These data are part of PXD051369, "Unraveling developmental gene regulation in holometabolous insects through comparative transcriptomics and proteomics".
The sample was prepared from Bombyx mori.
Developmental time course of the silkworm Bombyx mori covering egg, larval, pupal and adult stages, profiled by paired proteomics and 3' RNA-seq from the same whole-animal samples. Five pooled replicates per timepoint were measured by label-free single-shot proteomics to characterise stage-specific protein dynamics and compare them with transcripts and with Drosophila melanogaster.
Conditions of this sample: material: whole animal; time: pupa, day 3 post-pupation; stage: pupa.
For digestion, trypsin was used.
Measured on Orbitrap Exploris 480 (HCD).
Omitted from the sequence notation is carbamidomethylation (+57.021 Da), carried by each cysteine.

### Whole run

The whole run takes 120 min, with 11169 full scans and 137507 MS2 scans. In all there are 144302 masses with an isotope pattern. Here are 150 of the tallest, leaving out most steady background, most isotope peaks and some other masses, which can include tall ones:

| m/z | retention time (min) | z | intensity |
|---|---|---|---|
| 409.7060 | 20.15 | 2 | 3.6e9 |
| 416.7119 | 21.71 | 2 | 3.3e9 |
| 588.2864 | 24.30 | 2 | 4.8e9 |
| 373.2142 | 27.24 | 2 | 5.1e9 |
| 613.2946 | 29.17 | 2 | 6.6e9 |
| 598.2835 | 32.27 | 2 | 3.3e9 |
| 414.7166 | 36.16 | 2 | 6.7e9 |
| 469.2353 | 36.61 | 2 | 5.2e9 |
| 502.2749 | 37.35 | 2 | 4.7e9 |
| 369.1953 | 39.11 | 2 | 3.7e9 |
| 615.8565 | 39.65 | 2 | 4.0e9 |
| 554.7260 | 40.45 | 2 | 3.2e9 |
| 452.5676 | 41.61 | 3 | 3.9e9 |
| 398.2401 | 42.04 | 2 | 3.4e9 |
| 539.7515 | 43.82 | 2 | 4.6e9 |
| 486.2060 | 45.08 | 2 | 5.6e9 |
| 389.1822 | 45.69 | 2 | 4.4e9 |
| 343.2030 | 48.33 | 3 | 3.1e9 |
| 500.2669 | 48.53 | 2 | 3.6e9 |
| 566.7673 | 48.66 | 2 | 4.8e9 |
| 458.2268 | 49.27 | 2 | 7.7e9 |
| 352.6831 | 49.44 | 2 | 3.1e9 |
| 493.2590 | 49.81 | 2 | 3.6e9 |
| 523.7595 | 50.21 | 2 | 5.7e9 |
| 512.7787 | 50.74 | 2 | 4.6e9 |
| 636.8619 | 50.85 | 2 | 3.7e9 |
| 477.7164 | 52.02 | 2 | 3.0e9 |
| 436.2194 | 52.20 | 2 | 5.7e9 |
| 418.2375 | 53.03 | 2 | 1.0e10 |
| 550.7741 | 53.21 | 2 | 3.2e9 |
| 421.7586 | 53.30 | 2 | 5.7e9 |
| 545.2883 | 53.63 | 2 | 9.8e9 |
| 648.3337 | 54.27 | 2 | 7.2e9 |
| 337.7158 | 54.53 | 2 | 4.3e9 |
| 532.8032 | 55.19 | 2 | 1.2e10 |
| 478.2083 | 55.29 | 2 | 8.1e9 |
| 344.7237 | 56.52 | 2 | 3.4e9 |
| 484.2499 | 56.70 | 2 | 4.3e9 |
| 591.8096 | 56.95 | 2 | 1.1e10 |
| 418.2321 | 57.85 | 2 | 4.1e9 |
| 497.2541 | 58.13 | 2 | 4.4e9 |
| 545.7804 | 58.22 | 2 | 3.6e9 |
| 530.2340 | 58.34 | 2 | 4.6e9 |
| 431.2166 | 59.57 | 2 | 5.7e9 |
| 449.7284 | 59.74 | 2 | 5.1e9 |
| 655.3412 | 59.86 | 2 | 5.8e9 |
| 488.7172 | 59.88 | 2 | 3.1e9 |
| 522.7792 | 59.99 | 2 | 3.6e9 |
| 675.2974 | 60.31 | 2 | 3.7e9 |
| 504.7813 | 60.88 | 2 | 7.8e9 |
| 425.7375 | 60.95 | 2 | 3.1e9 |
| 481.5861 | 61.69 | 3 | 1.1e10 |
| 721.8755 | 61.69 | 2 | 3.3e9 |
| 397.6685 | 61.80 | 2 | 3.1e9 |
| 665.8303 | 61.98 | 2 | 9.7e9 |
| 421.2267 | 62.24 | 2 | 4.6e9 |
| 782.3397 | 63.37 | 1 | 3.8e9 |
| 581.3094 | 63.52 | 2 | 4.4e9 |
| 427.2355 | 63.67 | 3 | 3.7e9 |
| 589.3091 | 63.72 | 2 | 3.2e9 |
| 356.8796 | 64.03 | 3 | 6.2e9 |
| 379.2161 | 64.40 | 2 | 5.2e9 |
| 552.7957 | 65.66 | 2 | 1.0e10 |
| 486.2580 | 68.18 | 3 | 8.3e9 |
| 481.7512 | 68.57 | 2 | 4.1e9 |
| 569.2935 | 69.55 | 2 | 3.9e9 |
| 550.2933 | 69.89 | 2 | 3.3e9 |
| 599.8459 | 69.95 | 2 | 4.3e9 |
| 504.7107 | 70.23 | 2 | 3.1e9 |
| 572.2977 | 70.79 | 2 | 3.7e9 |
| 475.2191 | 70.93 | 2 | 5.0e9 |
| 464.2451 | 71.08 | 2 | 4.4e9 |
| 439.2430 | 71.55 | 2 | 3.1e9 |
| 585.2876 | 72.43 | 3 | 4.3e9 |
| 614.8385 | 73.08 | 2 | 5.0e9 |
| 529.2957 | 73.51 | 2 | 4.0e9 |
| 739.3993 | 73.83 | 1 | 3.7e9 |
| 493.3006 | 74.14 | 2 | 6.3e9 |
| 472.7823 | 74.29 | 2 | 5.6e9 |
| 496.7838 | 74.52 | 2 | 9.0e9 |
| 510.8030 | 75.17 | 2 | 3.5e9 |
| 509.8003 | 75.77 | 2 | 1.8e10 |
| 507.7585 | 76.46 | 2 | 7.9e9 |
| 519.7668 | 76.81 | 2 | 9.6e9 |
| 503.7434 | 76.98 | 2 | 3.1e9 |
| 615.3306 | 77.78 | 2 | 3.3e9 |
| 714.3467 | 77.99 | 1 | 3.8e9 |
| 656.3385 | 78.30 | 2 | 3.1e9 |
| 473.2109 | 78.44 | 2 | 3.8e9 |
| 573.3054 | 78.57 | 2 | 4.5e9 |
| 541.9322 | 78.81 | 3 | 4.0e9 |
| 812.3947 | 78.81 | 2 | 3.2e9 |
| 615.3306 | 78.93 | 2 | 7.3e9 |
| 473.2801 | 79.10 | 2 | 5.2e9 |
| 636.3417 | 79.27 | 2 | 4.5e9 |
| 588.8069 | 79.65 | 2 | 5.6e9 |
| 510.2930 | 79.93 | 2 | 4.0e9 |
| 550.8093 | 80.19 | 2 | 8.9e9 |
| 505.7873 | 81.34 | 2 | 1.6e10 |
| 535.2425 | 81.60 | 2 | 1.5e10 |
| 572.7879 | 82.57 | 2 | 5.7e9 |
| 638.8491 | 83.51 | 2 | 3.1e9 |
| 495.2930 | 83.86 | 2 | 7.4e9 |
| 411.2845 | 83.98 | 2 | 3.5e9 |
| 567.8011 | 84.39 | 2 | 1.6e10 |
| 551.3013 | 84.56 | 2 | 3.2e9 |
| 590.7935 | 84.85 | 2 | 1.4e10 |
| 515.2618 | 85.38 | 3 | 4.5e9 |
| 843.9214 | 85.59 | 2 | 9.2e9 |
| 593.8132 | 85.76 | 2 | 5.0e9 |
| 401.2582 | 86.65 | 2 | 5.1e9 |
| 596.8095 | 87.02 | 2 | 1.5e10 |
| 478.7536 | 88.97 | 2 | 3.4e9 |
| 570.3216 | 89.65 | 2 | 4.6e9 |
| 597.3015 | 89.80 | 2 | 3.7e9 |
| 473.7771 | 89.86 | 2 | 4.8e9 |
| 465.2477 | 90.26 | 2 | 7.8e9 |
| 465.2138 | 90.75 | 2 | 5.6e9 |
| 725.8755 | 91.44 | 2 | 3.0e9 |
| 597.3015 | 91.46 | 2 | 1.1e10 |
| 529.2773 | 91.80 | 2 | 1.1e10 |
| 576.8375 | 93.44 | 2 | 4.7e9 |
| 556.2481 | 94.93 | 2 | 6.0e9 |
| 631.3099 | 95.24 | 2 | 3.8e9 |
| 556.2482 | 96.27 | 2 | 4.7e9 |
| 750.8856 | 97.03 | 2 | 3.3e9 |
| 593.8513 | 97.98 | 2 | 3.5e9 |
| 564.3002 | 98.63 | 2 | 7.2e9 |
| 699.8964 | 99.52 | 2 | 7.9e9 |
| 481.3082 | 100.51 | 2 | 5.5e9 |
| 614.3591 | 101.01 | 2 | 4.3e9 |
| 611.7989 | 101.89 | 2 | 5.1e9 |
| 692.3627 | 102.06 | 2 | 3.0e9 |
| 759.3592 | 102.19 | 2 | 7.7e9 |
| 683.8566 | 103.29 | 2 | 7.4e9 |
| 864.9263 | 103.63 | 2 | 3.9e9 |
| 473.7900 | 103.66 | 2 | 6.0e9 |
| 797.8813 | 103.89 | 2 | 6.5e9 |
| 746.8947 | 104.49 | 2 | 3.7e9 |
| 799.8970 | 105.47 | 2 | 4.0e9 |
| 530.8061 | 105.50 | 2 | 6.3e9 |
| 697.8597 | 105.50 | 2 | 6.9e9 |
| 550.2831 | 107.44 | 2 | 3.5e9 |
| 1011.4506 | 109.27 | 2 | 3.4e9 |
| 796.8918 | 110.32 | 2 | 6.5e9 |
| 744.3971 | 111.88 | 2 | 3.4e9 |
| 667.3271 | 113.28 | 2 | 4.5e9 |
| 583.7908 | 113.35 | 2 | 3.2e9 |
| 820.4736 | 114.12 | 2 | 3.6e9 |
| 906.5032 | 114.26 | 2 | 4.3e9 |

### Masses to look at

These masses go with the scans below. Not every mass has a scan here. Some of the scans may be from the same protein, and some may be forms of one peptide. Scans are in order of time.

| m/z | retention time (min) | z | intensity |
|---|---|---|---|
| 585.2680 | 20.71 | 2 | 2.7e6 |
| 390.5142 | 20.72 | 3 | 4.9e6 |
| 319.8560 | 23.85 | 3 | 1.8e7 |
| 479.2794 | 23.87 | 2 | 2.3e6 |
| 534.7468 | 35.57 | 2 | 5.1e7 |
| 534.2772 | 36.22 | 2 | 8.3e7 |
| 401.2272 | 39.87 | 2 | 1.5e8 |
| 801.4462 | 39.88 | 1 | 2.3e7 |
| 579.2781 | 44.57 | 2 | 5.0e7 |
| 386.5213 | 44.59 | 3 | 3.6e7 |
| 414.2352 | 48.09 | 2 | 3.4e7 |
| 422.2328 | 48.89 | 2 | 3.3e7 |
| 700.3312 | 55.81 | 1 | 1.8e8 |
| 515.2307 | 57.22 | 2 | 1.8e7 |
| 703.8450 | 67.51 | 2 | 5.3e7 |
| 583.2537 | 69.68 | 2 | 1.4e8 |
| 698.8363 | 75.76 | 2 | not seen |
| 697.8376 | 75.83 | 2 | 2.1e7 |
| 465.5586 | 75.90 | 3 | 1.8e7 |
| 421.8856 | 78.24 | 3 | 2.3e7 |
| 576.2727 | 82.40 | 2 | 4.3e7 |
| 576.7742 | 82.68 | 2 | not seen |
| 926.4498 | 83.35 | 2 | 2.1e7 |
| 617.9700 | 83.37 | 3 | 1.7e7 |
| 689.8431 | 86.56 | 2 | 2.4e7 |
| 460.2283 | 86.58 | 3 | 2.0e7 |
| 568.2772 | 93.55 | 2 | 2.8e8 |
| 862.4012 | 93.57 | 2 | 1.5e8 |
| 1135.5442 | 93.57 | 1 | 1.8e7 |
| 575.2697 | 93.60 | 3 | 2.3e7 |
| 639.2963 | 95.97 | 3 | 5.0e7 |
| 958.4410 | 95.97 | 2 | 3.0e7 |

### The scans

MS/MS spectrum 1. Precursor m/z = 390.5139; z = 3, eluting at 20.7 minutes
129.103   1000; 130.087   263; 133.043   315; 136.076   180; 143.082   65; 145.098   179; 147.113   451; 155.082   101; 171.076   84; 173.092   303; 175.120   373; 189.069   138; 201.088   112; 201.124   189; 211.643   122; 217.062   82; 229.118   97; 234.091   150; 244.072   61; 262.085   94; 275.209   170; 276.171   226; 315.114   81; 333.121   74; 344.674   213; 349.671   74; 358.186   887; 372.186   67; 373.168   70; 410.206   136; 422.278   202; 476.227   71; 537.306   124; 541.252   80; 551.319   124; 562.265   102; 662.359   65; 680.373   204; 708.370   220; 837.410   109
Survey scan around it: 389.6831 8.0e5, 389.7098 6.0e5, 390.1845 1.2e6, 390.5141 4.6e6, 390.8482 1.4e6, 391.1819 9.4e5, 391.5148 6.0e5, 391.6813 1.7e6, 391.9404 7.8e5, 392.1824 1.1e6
Peptide: CTAEGNDFKK [99%]
Peak identities: y1-H2O (129.103); y1-NH3 (130.087); a1 (133.043); y1 (147.113); y3++ (211.643); a2 (234.091); b2-H2O (244.072); b2 (262.085); y2 (275.209); b3-H2O (315.114); b3 (333.121); y7-H2O++ (410.206); y3 (422.278); y4 (537.306); y6 (708.370); y7 (837.410)

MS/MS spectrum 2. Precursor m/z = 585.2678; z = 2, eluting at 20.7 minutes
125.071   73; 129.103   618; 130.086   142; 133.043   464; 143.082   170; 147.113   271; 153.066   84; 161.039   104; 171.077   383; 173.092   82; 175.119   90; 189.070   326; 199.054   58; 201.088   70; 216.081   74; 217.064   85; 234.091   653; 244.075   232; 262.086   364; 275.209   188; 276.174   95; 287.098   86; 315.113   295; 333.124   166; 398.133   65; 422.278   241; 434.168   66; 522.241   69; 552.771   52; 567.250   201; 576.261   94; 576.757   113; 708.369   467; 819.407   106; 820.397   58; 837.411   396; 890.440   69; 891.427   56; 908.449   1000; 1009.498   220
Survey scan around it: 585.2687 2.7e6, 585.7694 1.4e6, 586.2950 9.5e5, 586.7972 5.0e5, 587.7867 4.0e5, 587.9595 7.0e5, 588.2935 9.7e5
Same neutral mass as scan 1, in a different charge state and at about the same time. The peaks in common include that scan's b2, b3, y1, y2, y3, y6 and y7.
Peptide: CTAEGNDFKK [99%]
Peak identities: y1-H2O (129.103); y1-NH3 (130.086); a1 (133.043); y1 (147.113); internal TA (173.092); internal AE (201.088); a2 (234.091); b2-H2O (244.075); b2 (262.086); y2 (275.209); internal FK (276.174); internal GND (287.098); b3-H2O (315.113); b3 (333.124); y3 (422.278); internal GNDF (434.168); precursor-H2O++ (576.261); precursor-NH3++ (576.757); y6 (708.369); y7-H2O (819.407); y7 (837.411); y8-H2O (890.440); y8-NH3 (891.427); y8 (908.449); y9 (1009.498)

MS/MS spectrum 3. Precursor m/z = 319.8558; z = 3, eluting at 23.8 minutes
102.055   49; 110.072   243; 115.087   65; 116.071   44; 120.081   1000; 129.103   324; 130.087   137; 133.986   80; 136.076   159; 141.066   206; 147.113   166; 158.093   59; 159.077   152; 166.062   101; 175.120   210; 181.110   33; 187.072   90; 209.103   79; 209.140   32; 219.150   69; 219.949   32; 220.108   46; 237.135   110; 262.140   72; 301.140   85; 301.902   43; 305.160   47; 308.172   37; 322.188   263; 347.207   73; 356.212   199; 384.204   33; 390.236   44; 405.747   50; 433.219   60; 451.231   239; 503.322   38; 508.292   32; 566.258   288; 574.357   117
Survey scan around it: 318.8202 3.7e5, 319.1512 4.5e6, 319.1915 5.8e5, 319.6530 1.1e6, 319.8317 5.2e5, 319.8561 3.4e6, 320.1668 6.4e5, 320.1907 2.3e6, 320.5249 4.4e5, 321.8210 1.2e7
Peptide: FVHAIKDK [99%]
Peak identities: immonium H (110.072); immonium F (120.081); y1-H2O (129.103); y1-NH3 (130.087); y1 (147.113); internal HA-CO (181.110); internal HA (209.103); internal VH-CO (209.140); a2 (219.150); internal VH (237.135); y2 (262.140); internal VHA (308.172); internal HAI (322.188); y6-H2O++ (347.207); y6++ (356.212); b3 (384.204); y3 (390.236); y7++ (405.747); y4 (503.322); y5 (574.357)

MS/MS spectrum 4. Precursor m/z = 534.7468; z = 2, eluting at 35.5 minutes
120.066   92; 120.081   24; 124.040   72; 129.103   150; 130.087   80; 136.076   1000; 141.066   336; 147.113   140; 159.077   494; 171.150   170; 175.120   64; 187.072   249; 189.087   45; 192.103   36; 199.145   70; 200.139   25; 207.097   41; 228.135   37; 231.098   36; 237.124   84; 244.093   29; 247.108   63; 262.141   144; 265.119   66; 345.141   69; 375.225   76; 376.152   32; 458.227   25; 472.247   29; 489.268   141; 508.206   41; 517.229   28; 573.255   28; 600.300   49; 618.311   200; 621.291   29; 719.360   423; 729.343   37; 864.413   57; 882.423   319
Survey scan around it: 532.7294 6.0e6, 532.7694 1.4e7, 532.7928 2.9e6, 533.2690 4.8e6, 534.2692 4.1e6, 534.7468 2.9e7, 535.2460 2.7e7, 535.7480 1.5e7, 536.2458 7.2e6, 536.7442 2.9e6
Peptide: GEYTENLDK [99%]
Peak identities: y1-H2O (129.103); y1-NH3 (130.087); immonium Y (136.076); y1 (147.113); a2 (159.077); b2 (187.072); internal NL-CO (200.139); internal NL (228.135); internal TE (231.098); internal YT-CO (237.124); internal EN (244.093); internal YT-H2O (247.108); y2 (262.141); internal YT (265.119); internal TEN (345.141); y3 (375.225); internal TENL (458.227); y4-NH3 (472.247); y4 (489.268); internal YTEN (508.206); y5-H2O (600.300); y5 (618.311); y6 (719.360); y7-H2O (864.413); y7 (882.423)

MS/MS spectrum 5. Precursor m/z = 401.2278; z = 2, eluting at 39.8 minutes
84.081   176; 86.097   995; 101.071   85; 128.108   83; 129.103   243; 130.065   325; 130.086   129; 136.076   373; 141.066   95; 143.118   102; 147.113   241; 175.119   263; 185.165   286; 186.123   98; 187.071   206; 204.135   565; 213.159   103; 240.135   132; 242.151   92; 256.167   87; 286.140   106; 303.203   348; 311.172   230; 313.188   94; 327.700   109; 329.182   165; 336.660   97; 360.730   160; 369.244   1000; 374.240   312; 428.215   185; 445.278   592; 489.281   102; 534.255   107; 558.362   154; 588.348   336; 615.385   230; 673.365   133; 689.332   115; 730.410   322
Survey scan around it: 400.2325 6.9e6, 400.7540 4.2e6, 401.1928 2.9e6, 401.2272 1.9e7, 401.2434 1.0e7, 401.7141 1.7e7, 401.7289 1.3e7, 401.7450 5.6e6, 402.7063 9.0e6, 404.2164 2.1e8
Peptide: ADGAINLK [98%]
Peak identities: immonium K-NH3 (84.081); immonium L/I (86.097); y1-H2O (129.103); y1-NH3 (130.086); y1 (147.113); b2 (187.071); internal GAI (242.151); y3 (374.240); b5 (428.215); y5 (558.362); y6 (615.385); y7 (730.410)

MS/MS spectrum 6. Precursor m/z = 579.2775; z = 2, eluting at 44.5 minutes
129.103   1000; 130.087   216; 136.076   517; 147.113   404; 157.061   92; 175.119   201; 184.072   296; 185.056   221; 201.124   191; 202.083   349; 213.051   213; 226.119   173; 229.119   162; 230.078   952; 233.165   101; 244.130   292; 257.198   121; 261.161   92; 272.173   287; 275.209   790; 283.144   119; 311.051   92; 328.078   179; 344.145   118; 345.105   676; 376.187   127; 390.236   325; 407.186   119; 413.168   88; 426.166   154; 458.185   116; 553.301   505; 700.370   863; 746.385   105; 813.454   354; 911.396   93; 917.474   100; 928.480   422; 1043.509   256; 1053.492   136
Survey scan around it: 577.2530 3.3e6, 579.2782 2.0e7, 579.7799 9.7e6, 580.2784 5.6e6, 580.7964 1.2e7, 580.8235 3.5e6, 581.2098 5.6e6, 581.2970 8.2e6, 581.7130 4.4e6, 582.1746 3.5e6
Peptide: NDDLFYDKK [99%]
Peak identities: y1-H2O (129.103); y1-NH3 (130.087); immonium Y (136.076); y1 (147.113); internal DL-CO (201.124); a2 (202.083); b2-NH3 (213.051); internal DL (229.119); b2 (230.078); internal LF-CO (233.165); internal DK (244.130); y2-H2O (257.198); internal LF (261.161); y2 (275.209); b3-NH3 (328.078); internal DDL (344.145); b3 (345.105); internal DLF (376.187); y3 (390.236); internal FYD (426.166); b4 (458.185); y4 (553.301); y5 (700.370); y6 (813.454); y7 (928.480); y8 (1043.509)

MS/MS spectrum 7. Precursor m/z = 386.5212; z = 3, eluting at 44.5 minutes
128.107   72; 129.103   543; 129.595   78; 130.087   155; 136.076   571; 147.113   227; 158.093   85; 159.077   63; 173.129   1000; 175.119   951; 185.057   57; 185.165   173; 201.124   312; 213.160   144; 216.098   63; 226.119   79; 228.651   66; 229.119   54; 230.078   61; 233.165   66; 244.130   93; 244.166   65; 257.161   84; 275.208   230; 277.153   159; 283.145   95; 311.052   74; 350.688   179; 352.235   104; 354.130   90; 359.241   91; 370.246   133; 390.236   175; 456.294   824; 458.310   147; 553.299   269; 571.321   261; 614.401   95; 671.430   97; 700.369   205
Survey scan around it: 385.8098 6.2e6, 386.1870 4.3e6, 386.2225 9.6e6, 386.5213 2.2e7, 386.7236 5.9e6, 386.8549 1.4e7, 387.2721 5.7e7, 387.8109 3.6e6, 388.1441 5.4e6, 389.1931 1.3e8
The same neutral mass as scan 6, at another charge and at about the same time. Recurring here: scan 6's b2, y1, y2, y3, y4 and y5.
Peptide: NDDLFYDKK [99%]
Peak identities: y1-H2O (129.103); y2-NH3++ (129.595); y1-NH3 (130.087); immonium Y (136.076); y1 (147.113); b2 (230.078); y2 (275.208); y4++ (277.153); y5++ (350.688); y3 (390.236); y4 (553.299); y5 (700.369)

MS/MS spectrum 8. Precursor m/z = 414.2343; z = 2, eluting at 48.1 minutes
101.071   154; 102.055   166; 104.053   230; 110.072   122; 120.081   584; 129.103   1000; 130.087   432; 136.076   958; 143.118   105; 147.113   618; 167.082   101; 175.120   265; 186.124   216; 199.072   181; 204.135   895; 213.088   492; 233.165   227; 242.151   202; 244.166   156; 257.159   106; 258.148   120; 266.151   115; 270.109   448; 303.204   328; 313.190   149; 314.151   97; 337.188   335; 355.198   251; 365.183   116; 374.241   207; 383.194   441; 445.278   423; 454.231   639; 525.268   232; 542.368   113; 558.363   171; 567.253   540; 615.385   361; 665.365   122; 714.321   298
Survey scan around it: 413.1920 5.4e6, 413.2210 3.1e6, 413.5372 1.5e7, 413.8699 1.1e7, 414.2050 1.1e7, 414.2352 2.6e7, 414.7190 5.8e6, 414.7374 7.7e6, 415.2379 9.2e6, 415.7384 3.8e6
Against scan 5, the neutral mass is about 26.01 Da heavier. Shared peaks include scan 5's y1, y3, y5 and y6. Shifted by that mass: that scan's b2 to 213.088, b5 to 454.231.
Peptide: (+26)-ADGAINLK [50%]; else PDGVKPSK [35%]
More than one sequence is compatible with the scan.
Peak identities, assuming the first: y1-H2O (129.103); y1-NH3 (130.087); y1 (147.113); b2 (213.088); internal GAI (242.151); y4++ (244.166); b3 (270.109); y3 (374.241); b5 (454.231); y5 (558.363); y6 (615.385)

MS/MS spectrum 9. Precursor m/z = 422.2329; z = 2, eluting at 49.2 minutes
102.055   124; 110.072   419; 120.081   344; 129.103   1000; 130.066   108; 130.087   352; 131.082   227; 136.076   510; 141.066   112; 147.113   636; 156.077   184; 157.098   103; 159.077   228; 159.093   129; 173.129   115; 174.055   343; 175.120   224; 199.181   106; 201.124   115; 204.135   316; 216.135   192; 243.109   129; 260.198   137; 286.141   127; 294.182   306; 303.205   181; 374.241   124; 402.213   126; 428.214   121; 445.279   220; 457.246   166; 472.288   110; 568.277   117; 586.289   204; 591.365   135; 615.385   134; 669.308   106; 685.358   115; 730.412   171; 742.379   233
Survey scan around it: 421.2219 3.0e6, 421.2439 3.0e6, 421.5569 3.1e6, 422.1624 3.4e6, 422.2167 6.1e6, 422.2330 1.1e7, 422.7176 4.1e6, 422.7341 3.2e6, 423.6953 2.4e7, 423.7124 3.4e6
Compared with scan 5, the neutral mass is about 42.01 Da heavier. Recurring here: that scan's y1, y3, y6 and y7.
Peptide: (ac)-ADGAINLK [50%]; else KPEDNLK [35%]
More than one sequence is compatible with the scan.
Peak identities, assuming the first: y1-H2O (129.103); y1-NH3 (130.087); y1 (147.113); y2 (260.198); y3 (374.241); y6 (615.385); y7 (730.412)

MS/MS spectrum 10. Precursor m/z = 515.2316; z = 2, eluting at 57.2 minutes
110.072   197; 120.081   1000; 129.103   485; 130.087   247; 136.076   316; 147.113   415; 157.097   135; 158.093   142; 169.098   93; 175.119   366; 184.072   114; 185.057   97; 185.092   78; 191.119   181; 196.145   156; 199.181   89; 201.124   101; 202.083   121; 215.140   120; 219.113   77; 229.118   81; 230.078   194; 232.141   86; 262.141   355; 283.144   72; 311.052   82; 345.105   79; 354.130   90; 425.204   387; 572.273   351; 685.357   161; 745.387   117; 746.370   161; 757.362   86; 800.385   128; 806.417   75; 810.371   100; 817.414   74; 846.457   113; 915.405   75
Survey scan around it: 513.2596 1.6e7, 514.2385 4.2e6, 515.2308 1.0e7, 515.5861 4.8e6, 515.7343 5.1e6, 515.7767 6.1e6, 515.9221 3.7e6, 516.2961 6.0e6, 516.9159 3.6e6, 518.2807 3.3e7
Against scan 6, this peptide measures about 128.09 Da lighter. The peaks in common include that scan's b2, b3 and y1. Shifted by that mass: that scan's y3 to 262.141 (y2 here), y4 to 425.204 (y3 here), y5 to 572.273 (y4 here), y6 to 685.357 (y5 here), y7 to 800.385 (y6 here).
Peptide: NDDLFYDK [99%]
Peak identities: immonium F (120.081); y1-H2O (129.103); y1-NH3 (130.087); immonium Y (136.076); y1 (147.113); internal DL-CO (201.124); a2 (202.083); internal DL (229.118); b2 (230.078); y2 (262.141); b3 (345.105); y3 (425.204); y4 (572.273); y5 (685.357); y6 (800.385); y7 (915.405)

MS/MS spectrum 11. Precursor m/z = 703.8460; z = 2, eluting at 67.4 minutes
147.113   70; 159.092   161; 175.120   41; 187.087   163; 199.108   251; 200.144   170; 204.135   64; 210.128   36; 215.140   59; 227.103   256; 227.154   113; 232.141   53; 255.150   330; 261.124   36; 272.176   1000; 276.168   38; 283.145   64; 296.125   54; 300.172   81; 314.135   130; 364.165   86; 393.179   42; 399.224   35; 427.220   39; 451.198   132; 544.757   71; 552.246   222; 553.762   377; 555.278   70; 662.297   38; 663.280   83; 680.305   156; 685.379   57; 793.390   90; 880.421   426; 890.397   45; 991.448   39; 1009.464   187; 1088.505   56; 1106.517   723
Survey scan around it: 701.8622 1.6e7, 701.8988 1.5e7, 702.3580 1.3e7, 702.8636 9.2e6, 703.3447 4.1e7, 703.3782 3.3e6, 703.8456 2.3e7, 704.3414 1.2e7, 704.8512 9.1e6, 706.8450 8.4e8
Peptide: WIPESLQTSCGK selected as M+1 [99%]
Peak identities: y1 (147.113); immonium W (159.092); internal PE-CO (199.108); y2 (204.135); internal PE (227.103); a2 (272.176); internal PES-H2O (296.125); b2 (300.172); internal PES (314.135); y3 (364.165); internal IPES (427.220); y4 (451.198); y10-H2O++ (544.757); y5 (552.246); y10++ (553.762); internal PESLQ (555.278); y6-H2O (662.297); y6-NH3 (663.280); y6 (680.305); y7 (793.390); y8 (880.421); y9-H2O (991.448); y9 (1009.464); y10-H2O (1088.505); y10 (1106.517)

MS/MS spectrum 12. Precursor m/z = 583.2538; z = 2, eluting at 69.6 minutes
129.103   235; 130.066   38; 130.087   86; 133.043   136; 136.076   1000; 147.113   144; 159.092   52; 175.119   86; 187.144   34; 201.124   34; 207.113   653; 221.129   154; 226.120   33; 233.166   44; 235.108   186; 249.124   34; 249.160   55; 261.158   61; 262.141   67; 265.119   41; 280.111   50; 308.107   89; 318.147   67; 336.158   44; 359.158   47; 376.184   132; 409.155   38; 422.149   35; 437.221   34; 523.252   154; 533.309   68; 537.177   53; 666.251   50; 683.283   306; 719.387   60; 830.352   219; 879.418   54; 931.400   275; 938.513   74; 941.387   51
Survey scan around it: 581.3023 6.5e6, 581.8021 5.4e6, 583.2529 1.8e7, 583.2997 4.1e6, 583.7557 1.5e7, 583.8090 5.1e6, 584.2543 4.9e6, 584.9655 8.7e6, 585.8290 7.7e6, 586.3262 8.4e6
Peptide: AYTFCFNDK [99%]
Peak identities: y1-H2O (129.103); y1-NH3 (130.087); immonium C(cam) (133.043); immonium Y (136.076); y1 (147.113); a2 (207.113); internal TF-CO (221.129); b2 (235.108); internal TF (249.124); y2 (262.141); internal YT (265.119); internal FC-CO (280.111); internal FC (308.107); b3-H2O (318.147); b3 (336.158); y3-NH3 (359.158); y3 (376.184); internal TFC (409.155); internal CFN (422.149); y4 (523.252); internal CFND (537.177); y5-NH3 (666.251); y5 (683.283); y6 (830.352); y7 (931.400)

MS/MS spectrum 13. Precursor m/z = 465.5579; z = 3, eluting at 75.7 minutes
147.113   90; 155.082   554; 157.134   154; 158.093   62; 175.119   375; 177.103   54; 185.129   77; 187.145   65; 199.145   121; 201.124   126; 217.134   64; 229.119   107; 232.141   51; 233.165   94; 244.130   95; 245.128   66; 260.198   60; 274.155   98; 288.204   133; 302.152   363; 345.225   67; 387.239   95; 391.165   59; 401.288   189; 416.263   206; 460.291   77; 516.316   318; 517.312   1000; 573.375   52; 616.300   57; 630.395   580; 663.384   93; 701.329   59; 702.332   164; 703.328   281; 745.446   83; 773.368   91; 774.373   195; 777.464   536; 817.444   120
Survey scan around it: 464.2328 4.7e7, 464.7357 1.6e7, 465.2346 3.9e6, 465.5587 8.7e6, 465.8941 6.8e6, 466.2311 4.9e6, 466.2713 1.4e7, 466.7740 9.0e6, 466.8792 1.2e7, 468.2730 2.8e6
Peptide: DKM(ox)PDEFDILR [99%]
Peak identities: y1-NH3 (158.093); y1 (175.119); b2 (244.130); y2 (288.204); b3 (391.165); y3 (401.288); y4 (516.316); y5 (663.384)
Probably mixed in: GPFITALGR (2+, m/z 466.27): b2 (155.082); y2 (232.141); b3 (302.152); y3 (345.225); y4 (416.263); y5 (517.312); y6 (630.395); y7 (777.464)

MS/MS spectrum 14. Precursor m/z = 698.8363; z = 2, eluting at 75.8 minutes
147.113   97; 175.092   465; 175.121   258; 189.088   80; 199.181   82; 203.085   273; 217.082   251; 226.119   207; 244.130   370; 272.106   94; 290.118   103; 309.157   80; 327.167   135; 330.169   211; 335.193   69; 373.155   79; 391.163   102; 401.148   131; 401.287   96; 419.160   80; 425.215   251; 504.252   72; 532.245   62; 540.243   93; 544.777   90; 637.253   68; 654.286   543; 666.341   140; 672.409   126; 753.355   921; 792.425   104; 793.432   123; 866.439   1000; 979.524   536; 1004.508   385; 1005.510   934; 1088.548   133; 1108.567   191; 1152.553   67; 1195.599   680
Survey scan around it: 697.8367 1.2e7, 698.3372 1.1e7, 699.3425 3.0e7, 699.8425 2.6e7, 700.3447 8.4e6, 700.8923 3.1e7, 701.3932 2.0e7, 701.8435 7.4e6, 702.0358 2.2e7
Peptide: DKM(ox)PDEFDILR selected as M+2 [99%]
Peak identities: y1 (175.121); b2-H2O (226.119); b2 (244.130); b3-CH4SO (327.167); b3-H2O (373.155); b3 (391.163); y3 (401.287); y6 (792.425); y6 isotope (793.432); y8 (1004.508); y8 isotope (1005.510)

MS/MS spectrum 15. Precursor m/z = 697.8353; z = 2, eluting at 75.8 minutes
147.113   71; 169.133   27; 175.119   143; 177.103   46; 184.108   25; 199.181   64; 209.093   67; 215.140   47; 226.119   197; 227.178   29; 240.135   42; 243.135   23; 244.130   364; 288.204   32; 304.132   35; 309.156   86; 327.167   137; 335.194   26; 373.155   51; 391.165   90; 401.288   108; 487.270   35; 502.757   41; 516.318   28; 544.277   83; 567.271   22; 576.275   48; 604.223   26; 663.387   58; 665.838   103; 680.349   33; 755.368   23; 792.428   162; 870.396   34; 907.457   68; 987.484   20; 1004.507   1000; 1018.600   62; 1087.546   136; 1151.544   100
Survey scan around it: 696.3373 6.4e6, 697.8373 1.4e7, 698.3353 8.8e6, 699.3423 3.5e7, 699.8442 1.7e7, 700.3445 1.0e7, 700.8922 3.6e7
Same neutral mass as scan 13, in a different charge state and at about the same time. Recurring here: that scan's b2, b3, y1, y2, y3, y4 and y5.
Peptide: DKM(ox)PDEFDILR [99%]
Peak identities: y1 (175.119); internal IL-CO (199.181); b2-H2O (226.119); internal IL (227.178); b2 (244.130); y2 (288.204); b3-CH4SO (327.167); b3-H2O (373.155); b3 (391.165); y3 (401.288); y8++ (502.757); y4 (516.318); y9-CH4SO++ (544.277); y9-H2O++ (567.271); y9++ (576.275); internal PDEFD (604.223); y5 (663.387); precursor-CH4SO++ (665.838); y6 (792.428); y7 (907.457); y8-NH3 (987.484); y8 (1004.507); y9-CH4SO (1087.546); y9 (1151.544)

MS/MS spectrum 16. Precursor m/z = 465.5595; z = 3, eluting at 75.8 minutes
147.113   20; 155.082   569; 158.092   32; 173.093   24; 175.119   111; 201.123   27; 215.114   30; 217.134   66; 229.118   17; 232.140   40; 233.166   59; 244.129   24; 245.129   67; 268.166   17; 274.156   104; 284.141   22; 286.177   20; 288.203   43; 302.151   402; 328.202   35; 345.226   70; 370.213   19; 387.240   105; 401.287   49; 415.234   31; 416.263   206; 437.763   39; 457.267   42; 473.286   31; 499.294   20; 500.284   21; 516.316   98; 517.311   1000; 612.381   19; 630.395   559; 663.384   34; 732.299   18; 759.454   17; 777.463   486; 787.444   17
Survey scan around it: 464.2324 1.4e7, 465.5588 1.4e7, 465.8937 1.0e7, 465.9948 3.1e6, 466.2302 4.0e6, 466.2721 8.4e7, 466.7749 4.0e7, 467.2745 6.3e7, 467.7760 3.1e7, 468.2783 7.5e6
Same neutral mass as scan 15, at another charge and at about the same time. The peaks in common include scan 15's b2, y1, y2, y3, y4 and y5.
Peptide: DKM(ox)PDEFDILR [90%]
Peak identities: y1-NH3 (158.092); y1 (175.119); b2 (244.129); y2 (288.203); y3 (401.287); y4-NH3 (499.294); y4 (516.316); y5 (663.384)
Probably mixed in: GPFITALGR (2+, m/z 466.27): b2 (155.082); y2 (232.140); b3 (302.151); y3 (345.226); b4 (415.234); y4 (416.263); y5 (517.311); y6 (630.395); y7 (777.463)

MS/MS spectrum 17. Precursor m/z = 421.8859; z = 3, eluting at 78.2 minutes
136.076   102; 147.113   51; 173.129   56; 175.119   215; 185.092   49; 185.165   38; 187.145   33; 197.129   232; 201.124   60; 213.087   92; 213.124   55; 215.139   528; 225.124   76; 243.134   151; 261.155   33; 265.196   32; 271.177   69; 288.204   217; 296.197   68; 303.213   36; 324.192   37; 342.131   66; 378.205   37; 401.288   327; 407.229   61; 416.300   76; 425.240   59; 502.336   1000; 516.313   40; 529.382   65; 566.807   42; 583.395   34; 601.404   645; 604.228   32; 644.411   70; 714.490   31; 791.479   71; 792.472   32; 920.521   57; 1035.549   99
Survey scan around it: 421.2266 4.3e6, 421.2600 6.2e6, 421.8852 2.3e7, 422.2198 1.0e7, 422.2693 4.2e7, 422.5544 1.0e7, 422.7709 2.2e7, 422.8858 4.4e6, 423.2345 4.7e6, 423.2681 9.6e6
Peptide: MPDEFDILRK [90%]
Peak identities: y1 (147.113); y4++ (265.196); y2 (303.213); y9+++ (378.205); y3 (416.300); y4 (529.382); y9++ (566.807); y5 (644.411); y6 (791.479); y7 (920.521); y8 (1035.549)

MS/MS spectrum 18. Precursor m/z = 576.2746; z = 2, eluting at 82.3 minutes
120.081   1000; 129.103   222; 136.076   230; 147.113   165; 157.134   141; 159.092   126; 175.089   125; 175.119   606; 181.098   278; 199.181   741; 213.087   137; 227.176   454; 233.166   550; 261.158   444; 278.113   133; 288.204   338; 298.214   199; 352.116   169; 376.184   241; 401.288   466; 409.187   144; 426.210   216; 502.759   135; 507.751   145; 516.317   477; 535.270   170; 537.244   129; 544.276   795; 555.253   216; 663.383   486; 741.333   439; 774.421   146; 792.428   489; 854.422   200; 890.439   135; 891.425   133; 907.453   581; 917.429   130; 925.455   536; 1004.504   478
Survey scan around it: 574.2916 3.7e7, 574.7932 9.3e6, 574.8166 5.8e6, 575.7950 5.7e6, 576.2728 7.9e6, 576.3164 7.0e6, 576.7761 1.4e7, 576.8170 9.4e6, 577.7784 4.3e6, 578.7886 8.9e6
Compared with scan 13, the neutral mass is about 243.12 Da lighter. The peaks in common include that scan's y1, y2, y3, y4 and y5.
Peptide: M(ox)PDEFDILR [99%]
Peak identities: immonium F (120.081); y1 (175.119); b2-CH4SO (181.098); internal IL-CO (199.181); internal PD (213.087); internal IL (227.176); y2 (288.204); y3 (401.288); y8++ (502.759); y4 (516.317); precursor-CH4SO++ (544.276); y5 (663.383); y6-H2O (774.421); y6 (792.428); y7-NH3 (890.439); y7 (907.453); y8 (1004.504)

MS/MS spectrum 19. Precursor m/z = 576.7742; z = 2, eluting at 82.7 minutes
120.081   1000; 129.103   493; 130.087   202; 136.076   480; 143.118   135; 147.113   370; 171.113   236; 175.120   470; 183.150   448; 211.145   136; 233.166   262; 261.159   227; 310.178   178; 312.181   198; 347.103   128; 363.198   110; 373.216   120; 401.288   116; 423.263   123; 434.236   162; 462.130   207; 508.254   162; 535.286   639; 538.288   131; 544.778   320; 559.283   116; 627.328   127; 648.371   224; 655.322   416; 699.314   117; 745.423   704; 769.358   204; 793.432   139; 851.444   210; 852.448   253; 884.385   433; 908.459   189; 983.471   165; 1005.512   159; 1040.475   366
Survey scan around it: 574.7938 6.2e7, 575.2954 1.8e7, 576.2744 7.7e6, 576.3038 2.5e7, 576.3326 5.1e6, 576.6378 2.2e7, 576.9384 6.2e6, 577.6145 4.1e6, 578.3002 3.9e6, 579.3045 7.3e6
Peptide: not identified

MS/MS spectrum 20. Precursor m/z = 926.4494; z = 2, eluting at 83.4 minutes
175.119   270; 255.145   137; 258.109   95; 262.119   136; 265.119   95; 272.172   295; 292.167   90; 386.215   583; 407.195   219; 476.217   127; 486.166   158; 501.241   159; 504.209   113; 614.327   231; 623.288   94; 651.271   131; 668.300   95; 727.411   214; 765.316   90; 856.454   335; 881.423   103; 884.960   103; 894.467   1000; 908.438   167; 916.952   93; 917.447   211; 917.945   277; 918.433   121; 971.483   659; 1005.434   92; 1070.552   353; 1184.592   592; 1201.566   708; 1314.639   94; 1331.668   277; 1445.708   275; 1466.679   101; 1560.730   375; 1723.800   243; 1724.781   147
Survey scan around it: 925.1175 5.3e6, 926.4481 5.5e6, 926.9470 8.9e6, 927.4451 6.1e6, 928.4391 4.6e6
Peptide: KYDNFNVDEIIDNPR [99%]
Peak identities: y1 (175.119); y2-NH3 (255.145); internal NF (262.119); y2 (272.172); b2 (292.167); y3 (386.215); b3 (407.195); internal FNVD (476.217); y4 (501.241); b4-NH3 (504.209); y5 (614.327); b5-NH3 (651.271); b5 (668.300); y6 (727.411); b6-NH3 (765.316); y7 (856.454); b7 (881.423); precursor-H2O++ (917.447); precursor-NH3++ (917.945); y8 (971.483); y9 (1070.552); y10 (1184.592); y11-NH3 (1314.639); y11 (1331.668); y12 (1445.708); b12 (1466.679); y13 (1560.730); y14 (1723.800)

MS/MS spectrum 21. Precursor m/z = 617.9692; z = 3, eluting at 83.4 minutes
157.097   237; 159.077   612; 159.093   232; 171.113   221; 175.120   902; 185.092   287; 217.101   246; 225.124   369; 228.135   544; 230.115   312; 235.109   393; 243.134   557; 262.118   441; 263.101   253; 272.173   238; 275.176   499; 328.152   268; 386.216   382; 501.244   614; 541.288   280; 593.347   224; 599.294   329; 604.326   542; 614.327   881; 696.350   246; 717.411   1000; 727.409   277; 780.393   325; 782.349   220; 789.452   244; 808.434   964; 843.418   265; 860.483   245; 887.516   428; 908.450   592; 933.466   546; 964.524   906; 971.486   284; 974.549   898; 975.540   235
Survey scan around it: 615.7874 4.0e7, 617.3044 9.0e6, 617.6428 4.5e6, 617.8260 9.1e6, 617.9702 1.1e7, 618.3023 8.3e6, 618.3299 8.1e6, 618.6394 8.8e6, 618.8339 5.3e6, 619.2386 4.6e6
Same neutral mass as scan 20, in a different charge state and at about the same time. Shared peaks include that scan's y1, y2, y3, y4, y5, y6 and y8.
Peptide: KYDNFNVDEIIDNPR [99%]
Peak identities: y1 (175.120); y2 (272.173); y3 (386.216); y4 (501.244); y5 (614.327); y6 (727.409); b6 (782.349); y8 (971.486)
Probably mixed in: FNSGIIMQAVR (2+, m/z 618.33): b2 (262.118); y5 (604.326); y6 (717.411); y8 (887.516); y9 (974.549)

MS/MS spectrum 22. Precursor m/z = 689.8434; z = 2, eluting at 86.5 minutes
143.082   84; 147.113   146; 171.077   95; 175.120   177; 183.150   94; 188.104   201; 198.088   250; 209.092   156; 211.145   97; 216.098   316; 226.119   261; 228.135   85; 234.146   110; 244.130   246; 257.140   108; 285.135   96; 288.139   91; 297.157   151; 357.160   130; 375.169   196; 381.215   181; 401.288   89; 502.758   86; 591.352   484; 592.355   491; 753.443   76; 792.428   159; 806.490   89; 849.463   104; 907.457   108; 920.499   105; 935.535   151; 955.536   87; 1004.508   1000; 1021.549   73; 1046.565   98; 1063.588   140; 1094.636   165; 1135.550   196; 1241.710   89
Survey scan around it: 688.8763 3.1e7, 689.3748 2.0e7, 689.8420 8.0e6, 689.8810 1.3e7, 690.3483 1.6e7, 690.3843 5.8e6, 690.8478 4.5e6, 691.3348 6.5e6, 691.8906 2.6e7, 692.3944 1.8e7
Relative to scan 13, the neutral mass is about 15.98 Da lighter. Shared peaks include that scan's b2, y1 and y3.
Peptide: DKMPDEFDILR [90%]
Peak identities: y1 (175.120); b2-H2O (226.119); b2 (244.130); b3-H2O (357.160); b3 (375.169); y3 (401.288); y8++ (502.758); y6 (792.428); y7 (907.457); y8 (1004.508); y9 (1135.550)

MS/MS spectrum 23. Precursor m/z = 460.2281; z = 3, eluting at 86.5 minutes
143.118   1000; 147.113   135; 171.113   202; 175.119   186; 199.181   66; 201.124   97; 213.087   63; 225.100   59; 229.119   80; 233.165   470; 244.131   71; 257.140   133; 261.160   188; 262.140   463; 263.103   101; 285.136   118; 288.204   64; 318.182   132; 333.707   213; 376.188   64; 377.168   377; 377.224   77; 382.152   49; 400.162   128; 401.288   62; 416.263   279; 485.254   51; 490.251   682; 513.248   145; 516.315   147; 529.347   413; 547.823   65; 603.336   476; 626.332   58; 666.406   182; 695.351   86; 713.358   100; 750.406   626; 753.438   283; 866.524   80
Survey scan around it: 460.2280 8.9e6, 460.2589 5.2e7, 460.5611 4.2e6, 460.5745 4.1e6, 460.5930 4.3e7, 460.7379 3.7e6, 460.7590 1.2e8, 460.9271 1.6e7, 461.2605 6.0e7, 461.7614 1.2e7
Same neutral mass as scan 22, in a different charge state and at about the same time. Recurring here: scan 22's b2, y1 and y3.
Peptide: DKMPDEFDILR [90%]; else M(ox)YNTHIIIDDK [5%]
More than one sequence is compatible with the scan.
Peak identities, assuming the first: y1 (175.119); b2 (244.131); y2 (288.204); y3 (401.288); y4 (516.315)
Probably mixed in: GLFIIDDK (2+, m/z 460.76): y1 (147.113); b2 (171.113); y2 (262.140); b3 (318.182); y3 (377.168); y4 (490.251); y5 (603.336); y6 (750.406)

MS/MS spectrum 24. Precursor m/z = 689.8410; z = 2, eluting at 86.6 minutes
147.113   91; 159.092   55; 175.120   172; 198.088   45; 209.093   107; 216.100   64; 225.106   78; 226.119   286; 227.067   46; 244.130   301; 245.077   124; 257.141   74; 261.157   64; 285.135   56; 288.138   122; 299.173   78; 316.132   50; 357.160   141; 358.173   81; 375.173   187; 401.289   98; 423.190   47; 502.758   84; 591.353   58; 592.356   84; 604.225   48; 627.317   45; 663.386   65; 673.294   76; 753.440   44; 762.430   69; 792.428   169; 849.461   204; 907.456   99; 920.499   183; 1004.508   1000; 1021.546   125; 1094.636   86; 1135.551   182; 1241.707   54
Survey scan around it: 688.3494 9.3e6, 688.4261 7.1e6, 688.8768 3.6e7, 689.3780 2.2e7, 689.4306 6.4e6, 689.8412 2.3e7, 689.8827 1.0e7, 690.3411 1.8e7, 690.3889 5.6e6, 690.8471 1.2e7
Same precursor as scan 22 and at about the same time. The peaks in common include scan 22's b3, y1, y3, y6, y7, y8, y8++ and y9.
Peptide: DKMPDEFDILR [99%]
Peak identities: y1 (175.120); b2-H2O (226.119); b2 (244.130); b3-H2O (357.160); b3 (375.173); y3 (401.289); y8++ (502.758); internal PDEFD (604.225); y5 (663.386); y6 (792.428); y7 (907.456); y8 (1004.508); y9 (1135.551)
Probably mixed in: EDLTASAQQFLR (2+, m/z 689.85): b2 (245.077); y6 (762.430); y7 (849.461); y8 (920.499); y9 (1021.546)

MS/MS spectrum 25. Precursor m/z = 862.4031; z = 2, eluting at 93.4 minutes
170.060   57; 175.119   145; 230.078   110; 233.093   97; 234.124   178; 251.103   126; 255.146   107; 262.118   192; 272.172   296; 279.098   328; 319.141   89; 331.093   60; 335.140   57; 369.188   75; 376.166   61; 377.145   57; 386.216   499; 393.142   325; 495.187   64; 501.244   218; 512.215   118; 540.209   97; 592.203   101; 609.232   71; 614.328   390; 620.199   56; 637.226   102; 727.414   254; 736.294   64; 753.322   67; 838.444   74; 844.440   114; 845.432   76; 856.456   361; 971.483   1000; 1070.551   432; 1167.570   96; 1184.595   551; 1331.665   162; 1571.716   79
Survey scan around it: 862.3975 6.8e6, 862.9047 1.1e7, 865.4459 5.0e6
Relative to scan 20, the neutral mass is about 128.09 Da lighter. Recurring here: scan 20's y4, y5, y6, y7, y8, y9, y10 and y11. Moved by the same mass: that scan's b3 to 279.098 (b2 here), b5 to 540.209 (b4 here), b7 to 753.322 (b6 here).
Peptide: YDNFNVDEIIDNPR [99%]
Peak identities: y1 (175.119); internal DN (230.078); internal NF-CO (234.124); a2 (251.103); y2-NH3 (255.146); internal NF (262.118); y2 (272.172); b2 (279.098); y3-NH3 (369.188); internal DNF (377.145); y3 (386.216); b3 (393.142); y4 (501.244); a4 (512.215); b4 (540.209); y5 (614.328); b5-NH3 (637.226); y6 (727.414); b6-NH3 (736.294); b6 (753.322); y7-H2O (838.444); y7 (856.456); y8 (971.483); y9 (1070.551); y10-NH3 (1167.570); y10 (1184.595); y11 (1331.665)

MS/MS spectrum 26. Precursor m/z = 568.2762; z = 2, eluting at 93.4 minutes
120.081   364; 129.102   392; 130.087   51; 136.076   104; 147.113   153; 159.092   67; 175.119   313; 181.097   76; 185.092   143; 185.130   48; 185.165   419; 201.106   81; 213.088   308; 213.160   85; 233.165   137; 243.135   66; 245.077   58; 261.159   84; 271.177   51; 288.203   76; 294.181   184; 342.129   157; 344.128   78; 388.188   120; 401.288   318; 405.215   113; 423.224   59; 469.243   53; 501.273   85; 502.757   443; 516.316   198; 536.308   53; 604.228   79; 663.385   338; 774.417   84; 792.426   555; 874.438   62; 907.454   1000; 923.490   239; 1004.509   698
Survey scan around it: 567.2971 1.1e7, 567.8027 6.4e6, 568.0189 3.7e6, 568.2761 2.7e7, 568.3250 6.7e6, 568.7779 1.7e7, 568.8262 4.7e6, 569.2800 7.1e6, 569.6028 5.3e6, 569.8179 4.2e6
Relative to scan 18, this peptide measures about 16.00 Da lighter. Shared peaks include that scan's y2, y3, y4, y5, y6, y7, y8 and y8++.
Peptide: MPDEFDILR [99%]
Peak identities: immonium F (120.081); y1 (175.119); internal PD-CO (185.092); a2 (201.106); internal PD (213.088); internal DE (245.077); y2-NH3 (271.177); y2 (288.203); internal PDE (342.129); b3 (344.128); y3 (401.288); y8++ (502.757); y4 (516.316); internal PDEFD (604.228); y5 (663.385); y6-H2O (774.417); y6 (792.426); y7 (907.454); y8 (1004.509)

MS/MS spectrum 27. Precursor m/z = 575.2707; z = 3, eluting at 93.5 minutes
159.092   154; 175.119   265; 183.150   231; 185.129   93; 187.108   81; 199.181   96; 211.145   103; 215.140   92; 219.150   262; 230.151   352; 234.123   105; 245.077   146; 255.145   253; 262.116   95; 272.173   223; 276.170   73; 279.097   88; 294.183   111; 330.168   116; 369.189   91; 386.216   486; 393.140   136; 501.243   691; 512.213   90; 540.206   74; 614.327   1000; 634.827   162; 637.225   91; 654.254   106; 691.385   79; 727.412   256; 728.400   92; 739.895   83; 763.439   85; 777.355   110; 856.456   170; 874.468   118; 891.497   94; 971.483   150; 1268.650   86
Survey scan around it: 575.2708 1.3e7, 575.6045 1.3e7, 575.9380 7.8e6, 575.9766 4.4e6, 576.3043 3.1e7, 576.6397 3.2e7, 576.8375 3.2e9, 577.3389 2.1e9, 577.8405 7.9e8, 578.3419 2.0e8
The same neutral mass as scan 25, at another charge and at about the same time. The peaks in common include scan 25's y1, y2, y3, y4, y5, y6, y7 and y8.
Peptide: YDNFNVDEIIDNPR [99%]
Peak identities: y1 (175.119); internal DE (245.077); y2-NH3 (255.145); y2 (272.173); b2 (279.097); y3-NH3 (369.189); y3 (386.216); b3 (393.140); y4 (501.243); a4 (512.213); b4 (540.206); y5 (614.327); b5-NH3 (637.225); b5 (654.254); y6 (727.412); y7 (856.456); y8 (971.483)

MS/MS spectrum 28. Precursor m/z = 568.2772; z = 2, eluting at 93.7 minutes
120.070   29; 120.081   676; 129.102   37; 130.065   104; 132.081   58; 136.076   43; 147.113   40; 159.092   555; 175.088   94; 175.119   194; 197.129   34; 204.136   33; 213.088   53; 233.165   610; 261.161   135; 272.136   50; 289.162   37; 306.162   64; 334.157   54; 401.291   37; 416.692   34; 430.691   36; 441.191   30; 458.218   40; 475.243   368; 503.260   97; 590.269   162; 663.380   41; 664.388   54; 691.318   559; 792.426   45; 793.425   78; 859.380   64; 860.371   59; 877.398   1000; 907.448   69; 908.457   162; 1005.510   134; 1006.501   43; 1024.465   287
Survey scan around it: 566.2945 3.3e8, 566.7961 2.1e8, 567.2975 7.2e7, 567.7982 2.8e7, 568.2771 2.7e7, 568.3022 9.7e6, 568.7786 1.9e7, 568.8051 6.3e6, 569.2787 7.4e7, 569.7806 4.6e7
The same precursor as scan 26 and at about the same time. Recurring here: that scan's y1, y3, y5, y6 and y7.
Peptide: MPDEFDILR [99%]
Peak identities: immonium F (120.081); y1 (175.119); y3 (401.291); y5 (663.380); y6 (792.426); y7 (907.448)

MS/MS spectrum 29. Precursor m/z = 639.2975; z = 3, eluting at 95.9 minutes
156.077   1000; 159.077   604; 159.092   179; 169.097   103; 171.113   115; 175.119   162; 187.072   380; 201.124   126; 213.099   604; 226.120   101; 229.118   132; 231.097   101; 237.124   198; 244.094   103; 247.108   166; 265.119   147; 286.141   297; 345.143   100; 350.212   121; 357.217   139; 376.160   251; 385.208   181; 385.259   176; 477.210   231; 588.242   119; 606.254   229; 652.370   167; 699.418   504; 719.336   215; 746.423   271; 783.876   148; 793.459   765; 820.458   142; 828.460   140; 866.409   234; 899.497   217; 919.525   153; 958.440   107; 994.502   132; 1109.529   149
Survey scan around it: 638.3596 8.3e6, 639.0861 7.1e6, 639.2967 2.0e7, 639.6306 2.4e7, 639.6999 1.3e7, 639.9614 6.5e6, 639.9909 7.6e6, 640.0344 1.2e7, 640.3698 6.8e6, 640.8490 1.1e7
Relative to scan 4, this peptide measures about 847.39 Da heavier. Shared peaks include that scan's b2. Shifted by that mass: scan 4's y1 to 994.502 (y8 here), y2 to 1109.529 (y9 here).
Peptide: GEYTENLDKFLETYGH [99%]
Peak identities: y1 (156.077); a2 (159.077); b2 (187.072); internal LD-CO (201.124); y2 (213.099); internal LD (229.118); internal TE (231.097); internal YT-CO (237.124); internal EN (244.094); internal YT-H2O (247.108); internal YT (265.119); internal TEN (345.143); internal LDK (357.217); y3 (376.160); y4 (477.210); y5-H2O (588.242); y5 (606.254); y6 (719.336); y13++ (783.876); y7 (866.409); precursor++ (958.440); y8 (994.502); y9 (1109.529)

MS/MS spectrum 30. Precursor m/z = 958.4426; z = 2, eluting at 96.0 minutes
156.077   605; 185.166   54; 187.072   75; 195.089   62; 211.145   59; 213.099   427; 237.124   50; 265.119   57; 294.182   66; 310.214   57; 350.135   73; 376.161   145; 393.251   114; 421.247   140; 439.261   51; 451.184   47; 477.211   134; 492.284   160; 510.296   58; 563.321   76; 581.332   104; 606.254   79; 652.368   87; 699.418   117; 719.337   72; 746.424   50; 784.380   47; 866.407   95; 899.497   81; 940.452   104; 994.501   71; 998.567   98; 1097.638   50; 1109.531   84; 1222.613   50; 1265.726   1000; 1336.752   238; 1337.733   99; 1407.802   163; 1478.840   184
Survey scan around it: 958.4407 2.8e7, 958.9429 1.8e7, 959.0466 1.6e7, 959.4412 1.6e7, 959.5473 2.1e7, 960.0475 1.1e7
Same neutral mass as scan 29, in a different charge state and at about the same time. The peaks in common include that scan's y2, y3, y4, y5, y6, y7, y8 and y9.
Peptide: GEYTENLDKFLETYGH [99%]
Peak identities: y1 (156.077); b2 (187.072); y2-H2O (195.089); y2 (213.099); b3 (350.135); y3 (376.161); b4 (451.184); y4 (477.211); y5 (606.254); y6 (719.337); y7 (866.407); y8 (994.501); y9 (1109.531); y10 (1222.613)

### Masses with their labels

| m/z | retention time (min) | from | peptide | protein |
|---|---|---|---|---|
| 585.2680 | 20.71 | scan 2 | CTAEGNDFKK | Uncharacterized protein (A0A8R2M5A9) |
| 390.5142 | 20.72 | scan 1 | CTAEGNDFKK | Uncharacterized protein (A0A8R2M5A9) |
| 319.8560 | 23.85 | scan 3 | FVHAIKDK | Uncharacterized protein (A0A8R2M5A9) |
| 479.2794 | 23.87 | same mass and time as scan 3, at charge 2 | FVHAIKDK | Uncharacterized protein (A0A8R2M5A9) |
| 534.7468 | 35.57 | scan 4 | GEYTENLDK | Uncharacterized protein (A0A8R2M5A9) |
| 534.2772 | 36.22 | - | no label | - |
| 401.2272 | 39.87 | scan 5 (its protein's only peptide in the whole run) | ADGAINLK | Ig-like domain-containing protein (A0A8R2G9K4) (rests on one peptide) |
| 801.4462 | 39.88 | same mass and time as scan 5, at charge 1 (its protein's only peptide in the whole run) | ADGAINLK | Ig-like domain-containing protein (A0A8R2G9K4) (rests on one peptide) |
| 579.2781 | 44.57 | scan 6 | NDDLFYDKK | Uncharacterized protein (A0A8R2M5A9) |
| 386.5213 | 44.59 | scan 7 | NDDLFYDKK | Uncharacterized protein (A0A8R2M5A9) |
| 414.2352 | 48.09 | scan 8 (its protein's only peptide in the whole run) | (+26)-ADGAINLK (uncertain) | Ig-like domain-containing protein (A0A8R2G9K4), if the peptide is right (rests on one peptide) |
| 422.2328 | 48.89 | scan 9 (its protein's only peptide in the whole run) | (ac)-ADGAINLK (uncertain) | Ig-like domain-containing protein (A0A8R2G9K4), if the peptide is right (rests on one peptide) |
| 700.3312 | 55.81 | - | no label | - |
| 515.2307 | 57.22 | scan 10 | NDDLFYDK | Uncharacterized protein (A0A8R2M5A9) |
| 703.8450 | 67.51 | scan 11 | WIPESLQTSCGK selected as M+1 | Uncharacterized protein (A0A8R2M5A9) |
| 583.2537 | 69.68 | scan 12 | AYTFCFNDK | Uncharacterized protein (A0A8R2M5A9) |
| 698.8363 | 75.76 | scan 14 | DKM(ox)PDEFDILR selected as M+2 | Uncharacterized protein (A0A8R2M5A9) |
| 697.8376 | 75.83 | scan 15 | DKM(ox)PDEFDILR | Uncharacterized protein (A0A8R2M5A9) |
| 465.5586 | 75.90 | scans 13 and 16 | DKM(ox)PDEFDILR | Uncharacterized protein (A0A8R2M5A9) |
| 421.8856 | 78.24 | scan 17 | MPDEFDILRK | Uncharacterized protein (A0A8R2M5A9) |
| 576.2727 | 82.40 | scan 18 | M(ox)PDEFDILR | Uncharacterized protein (A0A8R2M5A9) |
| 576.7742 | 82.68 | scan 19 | no label | - |
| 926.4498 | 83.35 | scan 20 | KYDNFNVDEIIDNPR | Uncharacterized protein (A0A8R2M5A9) |
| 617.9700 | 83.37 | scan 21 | KYDNFNVDEIIDNPR | Uncharacterized protein (A0A8R2M5A9) |
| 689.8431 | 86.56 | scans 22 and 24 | DKMPDEFDILR | Uncharacterized protein (A0A8R2M5A9) |
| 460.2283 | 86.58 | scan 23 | DKMPDEFDILR | Uncharacterized protein (A0A8R2M5A9) |
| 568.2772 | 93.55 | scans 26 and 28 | MPDEFDILR | Uncharacterized protein (A0A8R2M5A9) |
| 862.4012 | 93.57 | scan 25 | YDNFNVDEIIDNPR | Uncharacterized protein (A0A8R2M5A9) |
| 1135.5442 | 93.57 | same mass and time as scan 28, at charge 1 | MPDEFDILR | Uncharacterized protein (A0A8R2M5A9) |
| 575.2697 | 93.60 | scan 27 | YDNFNVDEIIDNPR | Uncharacterized protein (A0A8R2M5A9) |
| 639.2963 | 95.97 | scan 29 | GEYTENLDKFLETYGH | Uncharacterized protein (A0A8R2M5A9) |
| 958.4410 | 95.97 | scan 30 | GEYTENLDKFLETYGH | Uncharacterized protein (A0A8R2M5A9) |

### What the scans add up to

- Scans 1, 2, 3, 4, 6, 7, 10, 11, 12, 13, 14, 15, 16, 17, 18, 20, 21, 22, 23, 24, 25, 26, 27, 28, 29 and 30: 13 peptides of Uncharacterized protein (692619, A0A8R2M5A9). These scans cover residues 47-69, 73-81, 84-105, 117-134 and 140-155 of its 155 residues.